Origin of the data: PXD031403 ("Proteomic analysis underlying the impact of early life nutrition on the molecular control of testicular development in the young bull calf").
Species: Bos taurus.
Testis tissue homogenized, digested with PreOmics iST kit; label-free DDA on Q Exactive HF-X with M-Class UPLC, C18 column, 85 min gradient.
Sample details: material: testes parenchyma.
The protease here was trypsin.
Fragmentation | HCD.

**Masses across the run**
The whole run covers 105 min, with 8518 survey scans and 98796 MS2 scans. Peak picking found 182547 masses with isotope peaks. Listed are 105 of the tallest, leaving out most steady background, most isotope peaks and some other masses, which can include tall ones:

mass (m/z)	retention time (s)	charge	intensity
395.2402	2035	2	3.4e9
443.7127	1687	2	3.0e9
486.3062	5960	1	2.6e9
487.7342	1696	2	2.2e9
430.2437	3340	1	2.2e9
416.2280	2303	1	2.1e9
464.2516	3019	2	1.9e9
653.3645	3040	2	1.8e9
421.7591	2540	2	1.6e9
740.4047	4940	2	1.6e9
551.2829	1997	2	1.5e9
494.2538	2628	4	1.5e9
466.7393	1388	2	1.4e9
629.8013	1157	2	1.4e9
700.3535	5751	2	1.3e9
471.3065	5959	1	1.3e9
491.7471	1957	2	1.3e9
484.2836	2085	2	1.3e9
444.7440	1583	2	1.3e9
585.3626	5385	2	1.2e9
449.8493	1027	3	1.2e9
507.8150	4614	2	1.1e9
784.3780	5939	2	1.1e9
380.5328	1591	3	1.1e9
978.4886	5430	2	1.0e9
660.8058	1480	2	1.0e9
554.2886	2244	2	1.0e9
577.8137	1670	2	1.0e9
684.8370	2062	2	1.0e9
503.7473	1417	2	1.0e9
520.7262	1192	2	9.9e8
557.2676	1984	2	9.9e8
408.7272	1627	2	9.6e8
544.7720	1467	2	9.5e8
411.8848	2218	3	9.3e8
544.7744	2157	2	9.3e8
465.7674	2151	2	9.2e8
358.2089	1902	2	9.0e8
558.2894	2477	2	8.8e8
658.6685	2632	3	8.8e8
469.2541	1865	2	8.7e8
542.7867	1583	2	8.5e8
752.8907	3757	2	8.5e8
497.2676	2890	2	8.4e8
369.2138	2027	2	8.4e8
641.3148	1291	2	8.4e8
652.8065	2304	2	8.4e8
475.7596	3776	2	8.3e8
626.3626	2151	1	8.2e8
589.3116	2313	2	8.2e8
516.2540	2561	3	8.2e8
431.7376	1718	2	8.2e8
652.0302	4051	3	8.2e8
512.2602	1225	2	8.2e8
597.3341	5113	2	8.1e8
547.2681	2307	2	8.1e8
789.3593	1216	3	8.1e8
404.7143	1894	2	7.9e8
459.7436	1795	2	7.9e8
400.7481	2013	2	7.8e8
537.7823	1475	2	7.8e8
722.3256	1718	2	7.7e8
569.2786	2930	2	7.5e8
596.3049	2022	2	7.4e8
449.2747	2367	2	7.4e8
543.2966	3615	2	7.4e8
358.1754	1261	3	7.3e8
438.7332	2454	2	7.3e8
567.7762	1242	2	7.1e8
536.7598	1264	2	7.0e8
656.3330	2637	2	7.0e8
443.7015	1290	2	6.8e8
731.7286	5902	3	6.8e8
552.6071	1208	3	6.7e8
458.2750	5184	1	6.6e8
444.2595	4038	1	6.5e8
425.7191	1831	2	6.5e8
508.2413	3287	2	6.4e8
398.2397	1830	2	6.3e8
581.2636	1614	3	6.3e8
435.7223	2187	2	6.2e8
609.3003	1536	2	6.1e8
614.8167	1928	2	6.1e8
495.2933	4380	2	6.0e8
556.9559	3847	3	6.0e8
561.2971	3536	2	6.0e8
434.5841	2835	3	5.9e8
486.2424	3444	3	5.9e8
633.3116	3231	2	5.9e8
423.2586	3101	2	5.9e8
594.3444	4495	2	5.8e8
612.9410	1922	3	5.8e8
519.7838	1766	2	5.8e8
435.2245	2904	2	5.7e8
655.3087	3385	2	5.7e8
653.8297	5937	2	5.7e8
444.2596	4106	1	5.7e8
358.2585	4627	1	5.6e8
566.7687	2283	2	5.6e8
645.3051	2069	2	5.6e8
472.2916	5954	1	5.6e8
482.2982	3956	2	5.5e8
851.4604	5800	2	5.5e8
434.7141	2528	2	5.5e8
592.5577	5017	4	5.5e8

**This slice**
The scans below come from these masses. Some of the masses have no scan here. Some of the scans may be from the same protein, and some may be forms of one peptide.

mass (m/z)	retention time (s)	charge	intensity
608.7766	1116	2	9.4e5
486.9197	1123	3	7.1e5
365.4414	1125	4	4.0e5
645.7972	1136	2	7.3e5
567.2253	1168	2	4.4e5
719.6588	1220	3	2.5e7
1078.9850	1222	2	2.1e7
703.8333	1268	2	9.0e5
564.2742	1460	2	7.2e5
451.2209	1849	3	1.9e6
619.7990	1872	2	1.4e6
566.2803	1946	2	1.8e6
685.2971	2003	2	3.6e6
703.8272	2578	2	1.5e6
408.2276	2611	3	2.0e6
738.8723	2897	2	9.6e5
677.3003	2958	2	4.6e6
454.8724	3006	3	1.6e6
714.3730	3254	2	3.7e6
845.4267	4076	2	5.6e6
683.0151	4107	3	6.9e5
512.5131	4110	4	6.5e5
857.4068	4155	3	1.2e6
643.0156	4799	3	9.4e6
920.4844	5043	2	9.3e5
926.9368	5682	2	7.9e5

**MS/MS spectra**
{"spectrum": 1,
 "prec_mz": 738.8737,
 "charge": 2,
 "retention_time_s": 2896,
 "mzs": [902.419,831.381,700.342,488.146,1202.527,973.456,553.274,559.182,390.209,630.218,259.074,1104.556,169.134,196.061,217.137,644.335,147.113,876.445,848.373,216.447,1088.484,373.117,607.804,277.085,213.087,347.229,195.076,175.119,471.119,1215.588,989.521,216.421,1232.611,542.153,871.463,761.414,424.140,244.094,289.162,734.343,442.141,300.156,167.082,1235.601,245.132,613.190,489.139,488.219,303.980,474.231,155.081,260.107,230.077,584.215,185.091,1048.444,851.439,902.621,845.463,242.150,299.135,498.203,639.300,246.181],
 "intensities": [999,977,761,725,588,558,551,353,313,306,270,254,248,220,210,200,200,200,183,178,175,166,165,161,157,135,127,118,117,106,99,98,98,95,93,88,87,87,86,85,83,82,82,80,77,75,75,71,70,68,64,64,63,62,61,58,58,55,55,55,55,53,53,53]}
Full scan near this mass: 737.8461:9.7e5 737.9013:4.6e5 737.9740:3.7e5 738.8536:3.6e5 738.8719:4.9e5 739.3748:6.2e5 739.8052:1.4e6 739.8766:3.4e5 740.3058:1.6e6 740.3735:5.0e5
Top hit: LMQDLDNNSVTVK
Posterior probability: 90%
Marked peaks:
147.11	y1+ +K
246.18	y2+ +V
347.23	y3+ +T
761.41	y7+
876.45	y8+ +D
989.52	y9+ +L
1104.56	y10+ +D
1232.61	y11+ +Q
245.13	b2+ +LM
488.22	b4+ +QD
1215.59	y11-NH3+
607.80	y11-H2O++
217.14	a2+

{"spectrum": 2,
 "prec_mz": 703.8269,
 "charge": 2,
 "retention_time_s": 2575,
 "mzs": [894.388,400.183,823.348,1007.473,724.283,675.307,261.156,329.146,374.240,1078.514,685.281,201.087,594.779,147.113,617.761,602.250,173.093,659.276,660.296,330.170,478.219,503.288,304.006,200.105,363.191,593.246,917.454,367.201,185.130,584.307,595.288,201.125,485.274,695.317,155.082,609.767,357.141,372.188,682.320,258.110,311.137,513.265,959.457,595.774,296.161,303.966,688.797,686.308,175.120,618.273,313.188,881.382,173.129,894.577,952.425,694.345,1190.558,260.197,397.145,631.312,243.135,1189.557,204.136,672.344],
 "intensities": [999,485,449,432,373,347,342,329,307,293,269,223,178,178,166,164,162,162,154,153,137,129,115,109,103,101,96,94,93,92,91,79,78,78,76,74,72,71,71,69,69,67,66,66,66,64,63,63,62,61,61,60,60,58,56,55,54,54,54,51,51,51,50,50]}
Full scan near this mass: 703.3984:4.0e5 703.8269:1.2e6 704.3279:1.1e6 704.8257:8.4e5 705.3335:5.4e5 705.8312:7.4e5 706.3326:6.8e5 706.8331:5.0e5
Top hit: AEQAIAVMDDSEK
Posterior probability: 99%
Marked peaks:
147.11	y1+ +K
363.19	y3+ +SE
478.22	y4+ +D
593.25	y5+ +D
724.28	y6+ +M
823.35	y7+ +V
894.39	y8+ +A
1007.47	y9+ +I
1078.51	y10+ +A
201.09	b2+ +AE
329.15	b3+ +Q
400.18	b4+ +A
513.27	b5+ +I
584.31	b6+ +A
1189.56	y11-NH3+
594.78	y11-H2O++
311.14	b3-H2O+
173.09	a2+
372.19	a4+
485.27	a5+
695.32	parent-NH3++
185.13	AI internal
200.11	QA internal
258.11	EQ internal
313.19	QAI internal
1190.56	y11-NH3+ 13C

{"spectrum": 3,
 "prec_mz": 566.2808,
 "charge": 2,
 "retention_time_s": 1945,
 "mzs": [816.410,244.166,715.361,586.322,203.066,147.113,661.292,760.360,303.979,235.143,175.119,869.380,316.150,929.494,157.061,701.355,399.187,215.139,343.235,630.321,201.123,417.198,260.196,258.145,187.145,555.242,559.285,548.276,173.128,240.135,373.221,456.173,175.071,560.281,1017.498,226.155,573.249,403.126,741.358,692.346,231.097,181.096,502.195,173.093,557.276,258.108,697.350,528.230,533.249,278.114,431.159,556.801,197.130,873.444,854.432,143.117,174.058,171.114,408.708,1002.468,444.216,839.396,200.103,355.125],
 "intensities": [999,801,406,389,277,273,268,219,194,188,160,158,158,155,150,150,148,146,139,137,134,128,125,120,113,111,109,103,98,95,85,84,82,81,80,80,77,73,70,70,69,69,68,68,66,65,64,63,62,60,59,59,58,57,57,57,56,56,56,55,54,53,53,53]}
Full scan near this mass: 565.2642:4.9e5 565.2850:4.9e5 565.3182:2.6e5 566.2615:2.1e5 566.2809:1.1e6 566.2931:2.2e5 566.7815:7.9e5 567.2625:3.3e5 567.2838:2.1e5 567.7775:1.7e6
Top hit: SDITEGADVPK
Posterior probability: 99%
Marked peaks:
147.11	y1+ +K
244.17	y2+ +P
343.24	y3+ +V
586.32	y6+ +GAD
715.36	y7+ +E
816.41	y8+ +T
408.71	y8++
929.49	y9+ +I
203.07	b2+ +SD
316.15	b3+ +I
417.20	b4+ +T
226.16	y2-H2O+
697.35	y7-H2O+
399.19	b4-H2O+
528.23	b5-H2O+
175.07	a2+
557.28	parent-H2O++
187.15	IT-CO internal
197.13	VP internal
215.14	IT internal
231.10	TE internal
258.11	EGA internal
Probably co-isolated: LGSLVENNER [z=2] - b2+ 171.11, y1+ 175.12, b3+ 258.15, y5+ 661.29, y6+ 760.36, y7+ 873.44, y9+ 1017.50

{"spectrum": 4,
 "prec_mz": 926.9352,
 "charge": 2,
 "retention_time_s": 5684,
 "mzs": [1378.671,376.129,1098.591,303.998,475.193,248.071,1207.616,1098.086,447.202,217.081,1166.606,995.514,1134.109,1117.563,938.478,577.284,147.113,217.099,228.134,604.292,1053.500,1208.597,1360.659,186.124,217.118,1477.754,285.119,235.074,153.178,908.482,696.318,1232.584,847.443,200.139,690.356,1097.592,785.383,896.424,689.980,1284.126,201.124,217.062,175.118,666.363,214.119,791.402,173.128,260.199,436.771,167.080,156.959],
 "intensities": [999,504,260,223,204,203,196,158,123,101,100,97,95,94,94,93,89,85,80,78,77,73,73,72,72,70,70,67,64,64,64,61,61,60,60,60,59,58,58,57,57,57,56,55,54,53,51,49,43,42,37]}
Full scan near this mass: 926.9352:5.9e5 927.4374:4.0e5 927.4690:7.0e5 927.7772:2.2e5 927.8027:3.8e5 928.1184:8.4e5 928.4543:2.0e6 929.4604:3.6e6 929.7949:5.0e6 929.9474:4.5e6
Top hit: SC(+57.02)QVPDLDFTISLDDK
Posterior probability: 99%
Marked peaks:
147.11	y1+ +K
577.28	y5+
690.36	y6+ +I
791.40	y7+ +T
938.48	y8+ +F
1053.50	y9+ +D
1166.61	y10+ +L
1378.67	y12+ +PD
1477.75	y13+ +V
248.07	b2+ +SC(+57.02)
376.13	b3+ +Q
475.19	b4+ +V
1360.66	y12-H2O+
447.20	a4+
173.13	IS-CO internal
200.14	QV-CO internal
201.12	IS internal
228.13	QV internal

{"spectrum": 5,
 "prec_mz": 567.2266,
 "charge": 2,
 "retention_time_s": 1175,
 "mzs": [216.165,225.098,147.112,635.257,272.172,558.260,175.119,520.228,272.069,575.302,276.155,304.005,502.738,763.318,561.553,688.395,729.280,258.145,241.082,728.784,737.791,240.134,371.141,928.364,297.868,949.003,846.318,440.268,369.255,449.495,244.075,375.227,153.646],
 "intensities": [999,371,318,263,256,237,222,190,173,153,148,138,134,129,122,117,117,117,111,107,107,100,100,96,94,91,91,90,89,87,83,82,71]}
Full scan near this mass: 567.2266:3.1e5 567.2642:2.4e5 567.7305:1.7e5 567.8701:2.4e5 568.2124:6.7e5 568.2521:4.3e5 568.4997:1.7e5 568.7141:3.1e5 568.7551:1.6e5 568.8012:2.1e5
Top hit: (-17.03)-QC(+57.02)VQDGC(+57.02)QR
Posterior probability: 90%
Marked peaks:
175.12	y1+ +R
520.23	y4+ +GC(+57.02)Q
635.26	y5+ +D
763.32	y6+ +Q
272.07	b2+ +(-17.03)-QC(+57.02)
371.14	b3+ +V
244.08	a2+

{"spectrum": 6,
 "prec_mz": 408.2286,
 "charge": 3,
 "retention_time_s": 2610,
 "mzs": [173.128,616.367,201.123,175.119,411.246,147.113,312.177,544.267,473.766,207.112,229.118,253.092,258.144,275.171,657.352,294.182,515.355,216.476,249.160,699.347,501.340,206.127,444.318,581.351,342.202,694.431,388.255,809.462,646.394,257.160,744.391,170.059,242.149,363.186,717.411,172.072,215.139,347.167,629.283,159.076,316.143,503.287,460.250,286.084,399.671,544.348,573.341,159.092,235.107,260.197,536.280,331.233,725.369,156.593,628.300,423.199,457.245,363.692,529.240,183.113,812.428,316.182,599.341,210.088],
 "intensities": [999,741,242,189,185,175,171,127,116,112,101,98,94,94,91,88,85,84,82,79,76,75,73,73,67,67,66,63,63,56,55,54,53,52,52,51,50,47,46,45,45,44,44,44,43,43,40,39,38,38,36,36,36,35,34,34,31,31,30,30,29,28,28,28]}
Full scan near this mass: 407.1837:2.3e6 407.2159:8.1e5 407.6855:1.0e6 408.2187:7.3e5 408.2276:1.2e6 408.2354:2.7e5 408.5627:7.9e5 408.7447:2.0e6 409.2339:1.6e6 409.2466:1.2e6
Top hit: YLHDLGIVHR
Posterior probability: 99%
Marked peaks:
175.12	y1+ +R
312.18	y2+ +H
156.59	y2++
411.25	y3+ +V
206.13	y3++
581.35	y5+ +GI
694.43	y6+ +L
809.46	y7+ +D
473.77	y8++ +H
529.24	b4+
699.35	b6+ +LG
812.43	b7+ +I
249.16	a2+

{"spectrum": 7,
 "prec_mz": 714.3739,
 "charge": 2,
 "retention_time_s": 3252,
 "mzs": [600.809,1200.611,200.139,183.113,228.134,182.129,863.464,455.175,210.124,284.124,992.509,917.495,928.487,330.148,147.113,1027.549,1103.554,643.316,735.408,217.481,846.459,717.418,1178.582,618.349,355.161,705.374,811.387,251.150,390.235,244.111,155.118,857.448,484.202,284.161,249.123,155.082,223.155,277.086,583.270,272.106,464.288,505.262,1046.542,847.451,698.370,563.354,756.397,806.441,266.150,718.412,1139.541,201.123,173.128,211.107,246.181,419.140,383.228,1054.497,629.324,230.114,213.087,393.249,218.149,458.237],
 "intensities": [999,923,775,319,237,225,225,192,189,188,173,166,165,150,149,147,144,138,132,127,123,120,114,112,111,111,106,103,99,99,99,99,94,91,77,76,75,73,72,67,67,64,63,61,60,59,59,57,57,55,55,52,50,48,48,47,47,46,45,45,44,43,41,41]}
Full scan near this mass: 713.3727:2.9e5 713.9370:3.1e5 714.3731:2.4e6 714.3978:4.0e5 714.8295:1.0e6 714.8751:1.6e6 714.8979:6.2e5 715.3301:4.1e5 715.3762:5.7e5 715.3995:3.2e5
Top hit: QVPGEAEVLDTAAK
Posterior probability: 99%
Marked peaks:
147.11	y1+ +K
218.15	y2+ +A
390.24	y4+ +TA
505.26	y5+ +D
618.35	y6+ +L
717.42	y7+ +V
846.46	y8+ +E
917.50	y9+ +A
1046.54	y10+ +E
1103.55	y11+ +G
1200.61	y12+ +P
600.81	y12++
228.13	b2+ +QV
201.12	y2-NH3+
210.12	b2-H2O+
211.11	b2-NH3+
200.14	a2+
705.37	parent-H2O++
155.08	PG internal
284.12	PGE internal
355.16	PGEA internal
484.20	PGEAE internal
583.27	PGEAEV internal

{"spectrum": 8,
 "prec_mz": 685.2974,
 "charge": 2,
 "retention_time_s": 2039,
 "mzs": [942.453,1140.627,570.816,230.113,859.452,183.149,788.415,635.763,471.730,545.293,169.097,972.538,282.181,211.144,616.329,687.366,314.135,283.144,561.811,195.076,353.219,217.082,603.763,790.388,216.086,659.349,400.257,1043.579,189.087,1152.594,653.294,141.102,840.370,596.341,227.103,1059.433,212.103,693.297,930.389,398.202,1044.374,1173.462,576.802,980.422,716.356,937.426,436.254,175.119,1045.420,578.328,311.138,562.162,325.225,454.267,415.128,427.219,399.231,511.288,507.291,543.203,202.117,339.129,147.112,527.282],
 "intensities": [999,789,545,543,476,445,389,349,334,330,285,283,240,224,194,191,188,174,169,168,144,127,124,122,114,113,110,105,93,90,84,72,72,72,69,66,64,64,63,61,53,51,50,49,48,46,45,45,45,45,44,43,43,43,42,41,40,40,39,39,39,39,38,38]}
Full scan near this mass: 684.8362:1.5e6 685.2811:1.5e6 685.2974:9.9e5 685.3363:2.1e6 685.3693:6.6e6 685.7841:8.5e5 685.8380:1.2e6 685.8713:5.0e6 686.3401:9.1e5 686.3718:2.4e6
Top hit: VPEGM(+15.99)FGTC(+57.02)AER
Posterior probability: 90%
Marked peaks:
175.12	y1+ +R
693.30	y6+
840.37	y7+ +F
1173.46	y10+ +EGM(+15.99)
635.76	y11++ +P
980.42	y9-CH4SO+
603.76	y11-CH4SO++
653.29	parent-CH4SO++
Probably co-isolated: TQPALATAAPATEK [z=2] - y1+ 147.11, b2+ 230.11, b4+ 398.20, b5+ 511.29, y5+ 545.29, y6+ 616.33, y7+ 687.37, y8+ 788.42, y9+ 859.45, y10+ 972.54, y12+ 1140.63

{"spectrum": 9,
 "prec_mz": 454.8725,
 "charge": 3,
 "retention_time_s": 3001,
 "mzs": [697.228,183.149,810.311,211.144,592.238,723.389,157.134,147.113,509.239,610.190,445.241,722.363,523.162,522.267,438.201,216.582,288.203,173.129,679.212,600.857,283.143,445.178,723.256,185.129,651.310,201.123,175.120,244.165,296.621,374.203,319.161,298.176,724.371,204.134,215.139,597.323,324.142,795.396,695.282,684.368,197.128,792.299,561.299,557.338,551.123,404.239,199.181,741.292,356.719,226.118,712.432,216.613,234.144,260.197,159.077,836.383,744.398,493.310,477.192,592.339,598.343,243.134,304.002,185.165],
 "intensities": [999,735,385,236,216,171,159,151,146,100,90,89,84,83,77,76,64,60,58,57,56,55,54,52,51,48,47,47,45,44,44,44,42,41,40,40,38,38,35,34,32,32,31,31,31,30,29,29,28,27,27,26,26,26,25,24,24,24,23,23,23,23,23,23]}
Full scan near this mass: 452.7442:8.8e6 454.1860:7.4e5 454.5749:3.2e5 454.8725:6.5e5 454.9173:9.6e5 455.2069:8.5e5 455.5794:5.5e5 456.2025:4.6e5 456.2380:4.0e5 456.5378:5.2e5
Top hit: EDLHDMLASM(+15.99)GK
Posterior probability: 90%
Marked peaks:
147.11	y1+ +K
204.13	y2+ +G
438.20	y4+ +SM(+15.99)
509.24	y5+ +A
741.29	b6+
374.20	y4-CH4SO+
445.24	y5-CH4SO+
592.24	b5-H2O+
296.62	b5-H2O++

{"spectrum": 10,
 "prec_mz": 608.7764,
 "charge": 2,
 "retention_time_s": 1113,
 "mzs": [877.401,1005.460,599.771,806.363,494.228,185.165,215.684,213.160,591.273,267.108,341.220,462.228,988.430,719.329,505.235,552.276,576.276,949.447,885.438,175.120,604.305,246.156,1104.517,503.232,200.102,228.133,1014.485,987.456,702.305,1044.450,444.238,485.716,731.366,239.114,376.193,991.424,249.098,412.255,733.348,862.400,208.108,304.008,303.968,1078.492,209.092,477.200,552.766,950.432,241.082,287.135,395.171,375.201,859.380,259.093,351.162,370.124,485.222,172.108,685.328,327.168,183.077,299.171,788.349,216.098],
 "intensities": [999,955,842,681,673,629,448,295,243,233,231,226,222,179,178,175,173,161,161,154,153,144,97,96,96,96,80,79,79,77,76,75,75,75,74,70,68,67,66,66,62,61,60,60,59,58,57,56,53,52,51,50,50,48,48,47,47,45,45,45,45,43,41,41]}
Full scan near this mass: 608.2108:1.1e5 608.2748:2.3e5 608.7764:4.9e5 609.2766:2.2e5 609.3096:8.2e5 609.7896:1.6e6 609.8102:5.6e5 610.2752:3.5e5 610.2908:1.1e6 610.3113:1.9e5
Top hit: QPEEEVENSR
Posterior probability: 99%
Marked peaks:
175.12	y1+ +R
376.19	y3+ +NS
505.24	y4+ +E
604.31	y5+ +V
733.35	y6+ +E
862.40	y7+ +E
991.42	y8+ +E
208.11	b2-H2O+
209.09	b2-NH3+
327.17	a3+
599.77	parent-H2O++

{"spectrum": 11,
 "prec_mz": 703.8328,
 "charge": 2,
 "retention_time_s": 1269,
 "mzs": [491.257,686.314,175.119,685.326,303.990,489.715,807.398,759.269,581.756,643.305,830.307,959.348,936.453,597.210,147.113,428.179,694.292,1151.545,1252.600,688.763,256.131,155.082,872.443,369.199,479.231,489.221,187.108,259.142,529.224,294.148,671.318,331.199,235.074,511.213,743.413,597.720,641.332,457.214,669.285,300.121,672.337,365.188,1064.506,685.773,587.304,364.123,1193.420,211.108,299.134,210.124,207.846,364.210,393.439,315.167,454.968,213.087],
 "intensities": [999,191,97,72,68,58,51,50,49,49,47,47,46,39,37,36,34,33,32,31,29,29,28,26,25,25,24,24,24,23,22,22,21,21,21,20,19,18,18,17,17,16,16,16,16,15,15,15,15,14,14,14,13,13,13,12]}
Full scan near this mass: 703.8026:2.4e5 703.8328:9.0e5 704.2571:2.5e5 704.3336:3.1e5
Top hit: GPTSQESQLNAM(+15.99)K
Posterior probability: 90%
Marked peaks:
147.11	y1+ +K
294.15	y2+ +M(+15.99)
365.19	y3+ +A
479.23	y4+ +N
807.40	y7+ +SQL
936.45	y8+ +E
1064.51	y9+ +Q
1151.55	y10+ +S
1252.60	y11+ +T
155.08	b2+ +GP
256.13	b3+ +T
743.41	y7-CH4SO+
669.29	b7-H2O+

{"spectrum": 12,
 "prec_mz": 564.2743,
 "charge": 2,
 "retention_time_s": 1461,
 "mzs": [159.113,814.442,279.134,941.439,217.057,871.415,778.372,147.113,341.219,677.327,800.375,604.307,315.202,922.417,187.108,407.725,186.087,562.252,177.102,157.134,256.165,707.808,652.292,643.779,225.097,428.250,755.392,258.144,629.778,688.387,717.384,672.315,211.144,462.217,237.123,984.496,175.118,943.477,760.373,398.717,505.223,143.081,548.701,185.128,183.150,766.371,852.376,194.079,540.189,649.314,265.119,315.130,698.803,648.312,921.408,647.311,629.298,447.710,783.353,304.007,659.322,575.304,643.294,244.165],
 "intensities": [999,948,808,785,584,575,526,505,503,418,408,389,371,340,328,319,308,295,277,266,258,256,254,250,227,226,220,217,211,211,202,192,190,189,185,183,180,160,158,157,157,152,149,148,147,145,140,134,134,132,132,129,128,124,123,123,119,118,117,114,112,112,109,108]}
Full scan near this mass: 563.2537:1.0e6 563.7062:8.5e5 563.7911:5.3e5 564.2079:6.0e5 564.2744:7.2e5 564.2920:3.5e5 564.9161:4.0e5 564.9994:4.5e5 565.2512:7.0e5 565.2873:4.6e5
Top hit: SVYTC(+57.02)TTPAK
Posterior probability: 99%
Marked peaks:
147.11	y1+ +K
315.20	y3+ +PA
677.33	y6+ +C(+57.02)TT
778.37	y7+ +T
941.44	y8+ +Y
187.11	b2+ +SV
659.32	y6-H2O+
462.22	y8-H2O++
159.11	a2+
Probably co-isolated: ANEPLTSSPGR [z=2] - y1+ 175.12, b2+ 186.09, b3+ 315.13, y6+ 604.31, y7+ 717.38, b8+ 800.38, y8+ 814.44, y9+ 943.48

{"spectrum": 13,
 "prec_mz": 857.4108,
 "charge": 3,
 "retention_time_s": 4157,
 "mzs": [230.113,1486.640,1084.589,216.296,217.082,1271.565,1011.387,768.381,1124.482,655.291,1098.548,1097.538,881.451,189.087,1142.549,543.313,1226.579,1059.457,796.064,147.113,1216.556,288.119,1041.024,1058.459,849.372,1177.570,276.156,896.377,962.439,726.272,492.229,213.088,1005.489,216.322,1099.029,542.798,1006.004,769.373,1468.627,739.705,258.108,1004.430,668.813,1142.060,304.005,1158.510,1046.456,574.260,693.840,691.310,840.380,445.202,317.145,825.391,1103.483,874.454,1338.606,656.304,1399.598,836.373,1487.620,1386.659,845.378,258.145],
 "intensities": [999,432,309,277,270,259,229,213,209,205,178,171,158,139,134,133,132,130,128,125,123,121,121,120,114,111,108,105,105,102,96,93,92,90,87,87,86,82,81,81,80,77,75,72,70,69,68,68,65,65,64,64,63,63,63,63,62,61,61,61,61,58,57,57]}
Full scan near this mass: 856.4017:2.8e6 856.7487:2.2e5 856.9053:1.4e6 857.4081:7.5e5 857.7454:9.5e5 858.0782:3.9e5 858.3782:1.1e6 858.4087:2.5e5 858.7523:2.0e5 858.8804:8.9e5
Top hit: SEASDATARDPQQEPIEEIENLK
Posterior probability: 90%
Marked peaks:
147.11	y1+ +K
874.45	y7+
1084.59	y9+ +PI
542.80	y9++
1041.02	y18++
1098.55	y19++ +D
1142.06	y20++ +S
1177.57	y21++ +A
217.08	b2+ +SE
288.12	b3+ +A
445.20	b9++
1004.43	b10+ +D
1486.64	b14+
1468.63	b14-H2O+
840.38	b16-NH3++
189.09	a2+

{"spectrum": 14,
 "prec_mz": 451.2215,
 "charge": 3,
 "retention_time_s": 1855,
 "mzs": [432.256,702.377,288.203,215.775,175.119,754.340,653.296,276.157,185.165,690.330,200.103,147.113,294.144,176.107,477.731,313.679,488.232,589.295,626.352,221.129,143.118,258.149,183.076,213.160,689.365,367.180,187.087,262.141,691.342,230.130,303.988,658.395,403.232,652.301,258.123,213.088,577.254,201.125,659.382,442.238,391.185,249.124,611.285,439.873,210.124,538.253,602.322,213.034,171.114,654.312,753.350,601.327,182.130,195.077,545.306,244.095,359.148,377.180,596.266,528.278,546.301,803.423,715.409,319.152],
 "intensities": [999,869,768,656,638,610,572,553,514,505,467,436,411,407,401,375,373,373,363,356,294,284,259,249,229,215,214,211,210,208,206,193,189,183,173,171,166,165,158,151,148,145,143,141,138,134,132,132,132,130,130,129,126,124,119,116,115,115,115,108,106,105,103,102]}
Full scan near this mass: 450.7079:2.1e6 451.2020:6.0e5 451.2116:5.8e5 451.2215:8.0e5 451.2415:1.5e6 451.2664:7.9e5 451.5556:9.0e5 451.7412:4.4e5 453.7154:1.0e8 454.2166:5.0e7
Top hit: NPSVSEHLPDEK
Posterior probability: 99%
Marked peaks:
147.11	y1+ +K
276.16	y2+ +E
391.19	y3+ +D
488.23	y4+ +P
601.33	y5+ +L
477.73	y8++ +SEH
258.15	y2-H2O+
187.09	y3-H2O++
195.08	b2-NH3+
596.27	b6-H2O+

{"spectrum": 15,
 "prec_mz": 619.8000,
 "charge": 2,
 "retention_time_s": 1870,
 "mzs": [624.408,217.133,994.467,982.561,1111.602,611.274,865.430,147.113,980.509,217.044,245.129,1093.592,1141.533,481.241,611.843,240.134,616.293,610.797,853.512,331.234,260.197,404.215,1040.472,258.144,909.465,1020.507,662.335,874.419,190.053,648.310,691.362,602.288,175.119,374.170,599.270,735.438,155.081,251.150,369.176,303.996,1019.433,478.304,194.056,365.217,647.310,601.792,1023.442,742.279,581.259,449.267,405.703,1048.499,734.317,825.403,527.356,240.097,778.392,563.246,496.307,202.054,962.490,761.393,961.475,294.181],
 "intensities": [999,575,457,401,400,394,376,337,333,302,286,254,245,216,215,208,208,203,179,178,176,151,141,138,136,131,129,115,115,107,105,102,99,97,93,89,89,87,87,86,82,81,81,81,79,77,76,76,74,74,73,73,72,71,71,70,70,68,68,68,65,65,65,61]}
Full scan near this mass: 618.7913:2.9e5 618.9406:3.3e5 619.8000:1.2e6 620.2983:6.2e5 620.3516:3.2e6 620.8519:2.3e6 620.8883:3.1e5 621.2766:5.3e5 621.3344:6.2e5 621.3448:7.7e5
Top hit: PFESSSSIGAEK
Posterior probability: 99%
Marked peaks:
147.11	y1+ +K
404.22	y4+ +GAE
691.36	y7+ +SSI
778.39	y8+ +S
865.43	y9+ +S
994.47	y10+ +E
1141.53	y11+ +F
245.13	b2+ +PF
374.17	b3+ +E
258.14	y2-H2O+
217.13	a2+
610.80	parent-H2O++

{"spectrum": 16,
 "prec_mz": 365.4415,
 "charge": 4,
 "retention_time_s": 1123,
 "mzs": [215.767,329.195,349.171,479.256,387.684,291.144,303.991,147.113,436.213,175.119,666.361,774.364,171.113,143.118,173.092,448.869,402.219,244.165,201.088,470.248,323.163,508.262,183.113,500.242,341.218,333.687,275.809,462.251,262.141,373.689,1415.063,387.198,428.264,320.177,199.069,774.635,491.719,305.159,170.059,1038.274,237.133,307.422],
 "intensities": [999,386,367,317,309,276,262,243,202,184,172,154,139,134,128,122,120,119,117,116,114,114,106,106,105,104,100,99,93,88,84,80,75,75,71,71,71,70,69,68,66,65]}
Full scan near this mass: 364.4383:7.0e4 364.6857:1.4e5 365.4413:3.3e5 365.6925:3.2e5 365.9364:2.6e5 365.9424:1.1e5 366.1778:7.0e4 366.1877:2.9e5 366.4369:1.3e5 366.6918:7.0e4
Top hit: VAETTPGHHTVPGR
Posterior probability: 99%
Marked peaks:
175.12	y1+ +R
329.20	y3+ +PG
428.26	y4+ +V
666.36	y6+ +HT
333.69	y6++
402.22	y7++ +H
479.26	y9++ +PG
387.20	y11+++ +TT
171.11	b2+ +VA
470.25	y9-H2O++
143.12	a2+

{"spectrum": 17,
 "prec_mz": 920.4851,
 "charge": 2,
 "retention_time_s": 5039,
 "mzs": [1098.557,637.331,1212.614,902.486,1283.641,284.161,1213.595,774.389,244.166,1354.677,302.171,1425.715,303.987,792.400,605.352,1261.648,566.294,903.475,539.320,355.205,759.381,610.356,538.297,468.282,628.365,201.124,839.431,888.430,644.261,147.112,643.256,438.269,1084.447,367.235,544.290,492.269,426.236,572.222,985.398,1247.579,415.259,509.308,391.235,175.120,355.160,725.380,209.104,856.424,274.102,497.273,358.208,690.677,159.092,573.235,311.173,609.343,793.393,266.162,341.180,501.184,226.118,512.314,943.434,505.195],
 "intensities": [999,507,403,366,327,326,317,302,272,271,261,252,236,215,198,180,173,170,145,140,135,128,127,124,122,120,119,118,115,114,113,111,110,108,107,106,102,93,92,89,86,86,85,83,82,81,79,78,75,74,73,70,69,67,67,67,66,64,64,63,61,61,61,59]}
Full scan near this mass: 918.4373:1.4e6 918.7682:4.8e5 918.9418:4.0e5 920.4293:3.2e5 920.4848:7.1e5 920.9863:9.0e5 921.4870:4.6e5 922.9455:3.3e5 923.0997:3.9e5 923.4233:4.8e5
Top hit: TSILAAANPIESQWNPK
Posterior probability: 99%
Marked peaks:
147.11	y1+ +K
244.17	y2+ +P
358.21	y3+ +N
544.29	y4+ +W
759.38	y6+ +SQ
888.43	y7+ +E
1098.56	y9+ +PI
1212.61	y10+ +N
1283.64	y11+ +A
1354.68	y12+ +A
1425.72	y13+ +A
302.17	b3+ +TSI
415.26	b4+ +L
628.37	b7+ +AAA
341.18	y3-NH3+
284.16	b3-H2O+
468.28	b5-H2O+
539.32	b6-H2O+
610.36	b7-H2O+
725.38	b8-NH3+
201.12	SI internal
159.09	Imm-W

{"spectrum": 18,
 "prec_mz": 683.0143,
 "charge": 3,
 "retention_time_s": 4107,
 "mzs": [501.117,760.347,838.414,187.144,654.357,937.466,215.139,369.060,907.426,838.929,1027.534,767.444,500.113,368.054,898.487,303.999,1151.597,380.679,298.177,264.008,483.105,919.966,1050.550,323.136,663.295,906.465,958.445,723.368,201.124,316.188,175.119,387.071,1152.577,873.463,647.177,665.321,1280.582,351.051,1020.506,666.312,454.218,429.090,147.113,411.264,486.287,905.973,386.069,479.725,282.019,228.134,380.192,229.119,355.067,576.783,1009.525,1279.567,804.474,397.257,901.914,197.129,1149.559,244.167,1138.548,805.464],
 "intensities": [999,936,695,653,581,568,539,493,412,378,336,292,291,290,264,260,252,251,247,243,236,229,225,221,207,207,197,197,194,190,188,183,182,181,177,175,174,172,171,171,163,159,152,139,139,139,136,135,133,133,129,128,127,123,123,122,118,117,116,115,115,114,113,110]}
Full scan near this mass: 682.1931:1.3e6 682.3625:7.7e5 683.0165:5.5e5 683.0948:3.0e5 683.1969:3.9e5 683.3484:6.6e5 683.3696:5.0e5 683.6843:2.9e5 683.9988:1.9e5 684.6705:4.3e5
Top hit: ELHVGENQIEMLGAEHLK
Posterior probability: 98%
Marked peaks:
147.11	y1+ +K
397.26	y3+ +HL
654.36	y6+ +GAE
767.44	y7+ +L
898.49	y8+ +M
1027.53	y9+ +E
380.19	b3+ +ELH
665.32	b6+ +VGE
907.43	b8+ +NQ
454.22	b8++
1020.51	b9+ +I
1149.56	b10+ +E
1280.58	b11+ +M
1009.53	y9-H2O+
215.14	a2+
Probably co-isolated: TLTIVDTGIGM(+15.99)TK [z=2] - b3+ 316.19, y7+ 723.37, y9+ 937.47, y10+ 1050.55, y11+ 1151.60

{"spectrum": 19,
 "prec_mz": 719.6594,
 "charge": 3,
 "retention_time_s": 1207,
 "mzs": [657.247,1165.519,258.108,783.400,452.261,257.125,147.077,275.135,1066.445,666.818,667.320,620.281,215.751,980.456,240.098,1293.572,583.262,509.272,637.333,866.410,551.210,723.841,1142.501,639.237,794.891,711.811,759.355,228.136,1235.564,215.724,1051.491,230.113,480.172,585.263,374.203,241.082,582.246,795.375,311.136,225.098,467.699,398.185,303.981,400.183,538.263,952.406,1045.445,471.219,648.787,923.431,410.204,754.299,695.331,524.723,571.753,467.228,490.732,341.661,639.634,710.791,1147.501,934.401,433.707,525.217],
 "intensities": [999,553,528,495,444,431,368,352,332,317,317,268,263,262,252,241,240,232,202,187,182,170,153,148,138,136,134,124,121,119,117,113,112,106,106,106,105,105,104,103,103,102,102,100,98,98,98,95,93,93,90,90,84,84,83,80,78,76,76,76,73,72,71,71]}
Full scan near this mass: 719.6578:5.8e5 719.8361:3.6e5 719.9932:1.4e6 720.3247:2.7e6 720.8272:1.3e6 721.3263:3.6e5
Top hit: FMDLDELQNQGRSDGFER
Posterior probability: 90%
Marked peaks:
866.41	y7+
433.71	y7++
923.43	y8+ +G
1051.49	y9+ +Q
1165.52	y10+ +N
583.26	y10++
1293.57	y11+ +Q
1147.50	y10-H2O+
695.33	y12-NH3++
759.36	y13-H2O++

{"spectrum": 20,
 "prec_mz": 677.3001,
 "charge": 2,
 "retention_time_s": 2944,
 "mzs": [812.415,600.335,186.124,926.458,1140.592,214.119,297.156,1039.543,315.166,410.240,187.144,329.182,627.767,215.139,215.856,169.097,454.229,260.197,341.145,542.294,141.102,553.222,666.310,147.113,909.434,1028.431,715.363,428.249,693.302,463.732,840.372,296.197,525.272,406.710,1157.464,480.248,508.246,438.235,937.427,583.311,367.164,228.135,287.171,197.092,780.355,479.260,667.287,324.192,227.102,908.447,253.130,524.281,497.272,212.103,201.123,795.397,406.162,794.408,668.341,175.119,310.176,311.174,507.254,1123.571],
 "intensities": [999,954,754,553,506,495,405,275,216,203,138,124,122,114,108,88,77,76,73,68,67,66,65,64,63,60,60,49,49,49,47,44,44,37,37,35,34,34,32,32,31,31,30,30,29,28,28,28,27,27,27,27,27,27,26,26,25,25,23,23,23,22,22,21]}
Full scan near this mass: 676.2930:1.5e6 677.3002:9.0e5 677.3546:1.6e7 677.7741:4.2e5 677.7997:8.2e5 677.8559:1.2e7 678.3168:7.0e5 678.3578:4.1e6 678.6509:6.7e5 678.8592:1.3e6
Compared with scan 8, the neutral mass is about 15.99 Da lighter. Shared peaks include scan 8's y1+, y6+ and y7+. Shifted by that mass, divided by the ion's charge: scan 8's y10+ to 1157.46, y11++ to 627.77.
Top hit: VPEGMFGTC(+57.02)AER
Posterior probability: 90%
Marked peaks:
175.12	y1+ +R
693.30	y6+
840.37	y7+ +F
1028.43	y9+ +GM
1157.46	y10+ +E
627.77	y11++ +P
Probably co-isolated: NVTLNPDPNEIK [z=2] - y1+ 147.11, b2+ 214.12, y2+ 260.20, b3+ 315.17, b4+ 428.25, b5+ 542.29, y5+ 600.34, y6+ 715.36, y7+ 812.42, y8+ 926.46, y9+ 1039.54, y10+ 1140.59

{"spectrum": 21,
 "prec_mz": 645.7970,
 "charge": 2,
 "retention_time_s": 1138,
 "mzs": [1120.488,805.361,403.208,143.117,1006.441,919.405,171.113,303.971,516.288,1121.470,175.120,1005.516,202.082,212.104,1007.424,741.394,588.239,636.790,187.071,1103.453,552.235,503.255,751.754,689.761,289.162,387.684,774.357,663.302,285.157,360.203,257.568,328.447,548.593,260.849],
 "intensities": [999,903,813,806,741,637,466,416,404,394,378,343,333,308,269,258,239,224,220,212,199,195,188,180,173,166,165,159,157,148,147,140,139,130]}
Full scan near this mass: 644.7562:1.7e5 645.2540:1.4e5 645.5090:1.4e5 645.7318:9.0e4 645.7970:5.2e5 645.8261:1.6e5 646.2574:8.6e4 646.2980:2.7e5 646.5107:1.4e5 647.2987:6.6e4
Top hit: AVNSNC(+57.02)EINNR
Posterior probability: 99%
Marked peaks:
175.12	y1+ +R
289.16	y2+ +N
403.21	y3+ +N
516.29	y4+ +I
805.36	y6+ +C(+57.02)E
919.41	y7+ +N
1006.44	y8+ +S
1120.49	y9+ +N
171.11	b2+ +AV
285.16	b3+ +N
1103.45	y9-NH3+
552.24	y9-NH3++
143.12	a2+
636.79	parent-H2O++
202.08	NS internal

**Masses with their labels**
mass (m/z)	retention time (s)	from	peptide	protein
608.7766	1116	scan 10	QPEEEVENSR	PCM1
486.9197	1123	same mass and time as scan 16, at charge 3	VAETTPGHHTVPGR	PCM1
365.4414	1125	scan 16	VAETTPGHHTVPGR	PCM1
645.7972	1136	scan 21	AVNSNC(+57.02)EINNR	PCM1
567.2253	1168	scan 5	(-17.03)-QC(+57.02)VQDGC(+57.02)QR	LOC515676 protein (A6QPB8)
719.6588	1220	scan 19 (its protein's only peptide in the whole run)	FMDLDELQNQGRSDGFER	USP54 (rests on one peptide)
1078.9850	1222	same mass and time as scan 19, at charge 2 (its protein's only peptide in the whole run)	FMDLDELQNQGRSDGFER	USP54 (rests on one peptide)
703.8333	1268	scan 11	GPTSQESQLNAM(+15.99)K	INTS12
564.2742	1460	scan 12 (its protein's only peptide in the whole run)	SVYTC(+57.02)TTPAK	CENPC (rests on one peptide)
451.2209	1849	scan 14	NPSVSEHLPDEK	PCM1
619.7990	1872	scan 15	PFESSSSIGAEK	PCM1
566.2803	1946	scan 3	SDITEGADVPK	INTS12
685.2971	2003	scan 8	VPEGM(+15.99)FGTC(+57.02)AER	LOC515676 protein (A6QPB8)
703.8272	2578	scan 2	AEQAIAVMDDSEK	PCM1
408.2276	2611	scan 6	YLHDLGIVHR	a variant or close relative of CAMK1D
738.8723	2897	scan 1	LMQDLDNNSVTVK	PCM1
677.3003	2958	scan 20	VPEGMFGTC(+57.02)AER	LOC515676 protein (A6QPB8)
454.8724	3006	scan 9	EDLHDMLASM(+15.99)GK	a variant or close relative of MYL9
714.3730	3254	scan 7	QVPGEAEVLDTAAK	ZCCHC8
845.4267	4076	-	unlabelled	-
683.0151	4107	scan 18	ELHVGENQIEMLGAEHLK	LRRC40
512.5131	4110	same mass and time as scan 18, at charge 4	ELHVGENQIEMLGAEHLK	LRRC40
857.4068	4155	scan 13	SEASDATARDPQQEPIEEIENLK	PCM1
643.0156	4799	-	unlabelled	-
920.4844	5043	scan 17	TSILAAANPIESQWNPK	MCM4
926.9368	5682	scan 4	SC(+57.02)QVPDLDFTISLDDK	LOC515676 protein (A6QPB8)

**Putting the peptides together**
- Scans 1, 2, 10, 13, 14, 15, 16 and 21: 8 peptides of Pericentriolar material 1 (PCM1, A0A3Q1M2V7). These scans cover residues 294-316, 349-375, 448-459, 649-659, 1251-1262, 1268-1277 and 1776-1788 of its 2115 residues.
- Scans 3 and 11: 2 peptides of Integrator complex subunit 12 (INTS12, Q32LL5). These scans cover residues 106-116 and 434-446 of its 462 residues.
- Scans 4, 5, 8 and 20: 3 peptides of LOC515676 protein (LOC515676, A6QPB8). These scans cover residues 87-95, 391-402 and 423-438 of its 438 residues.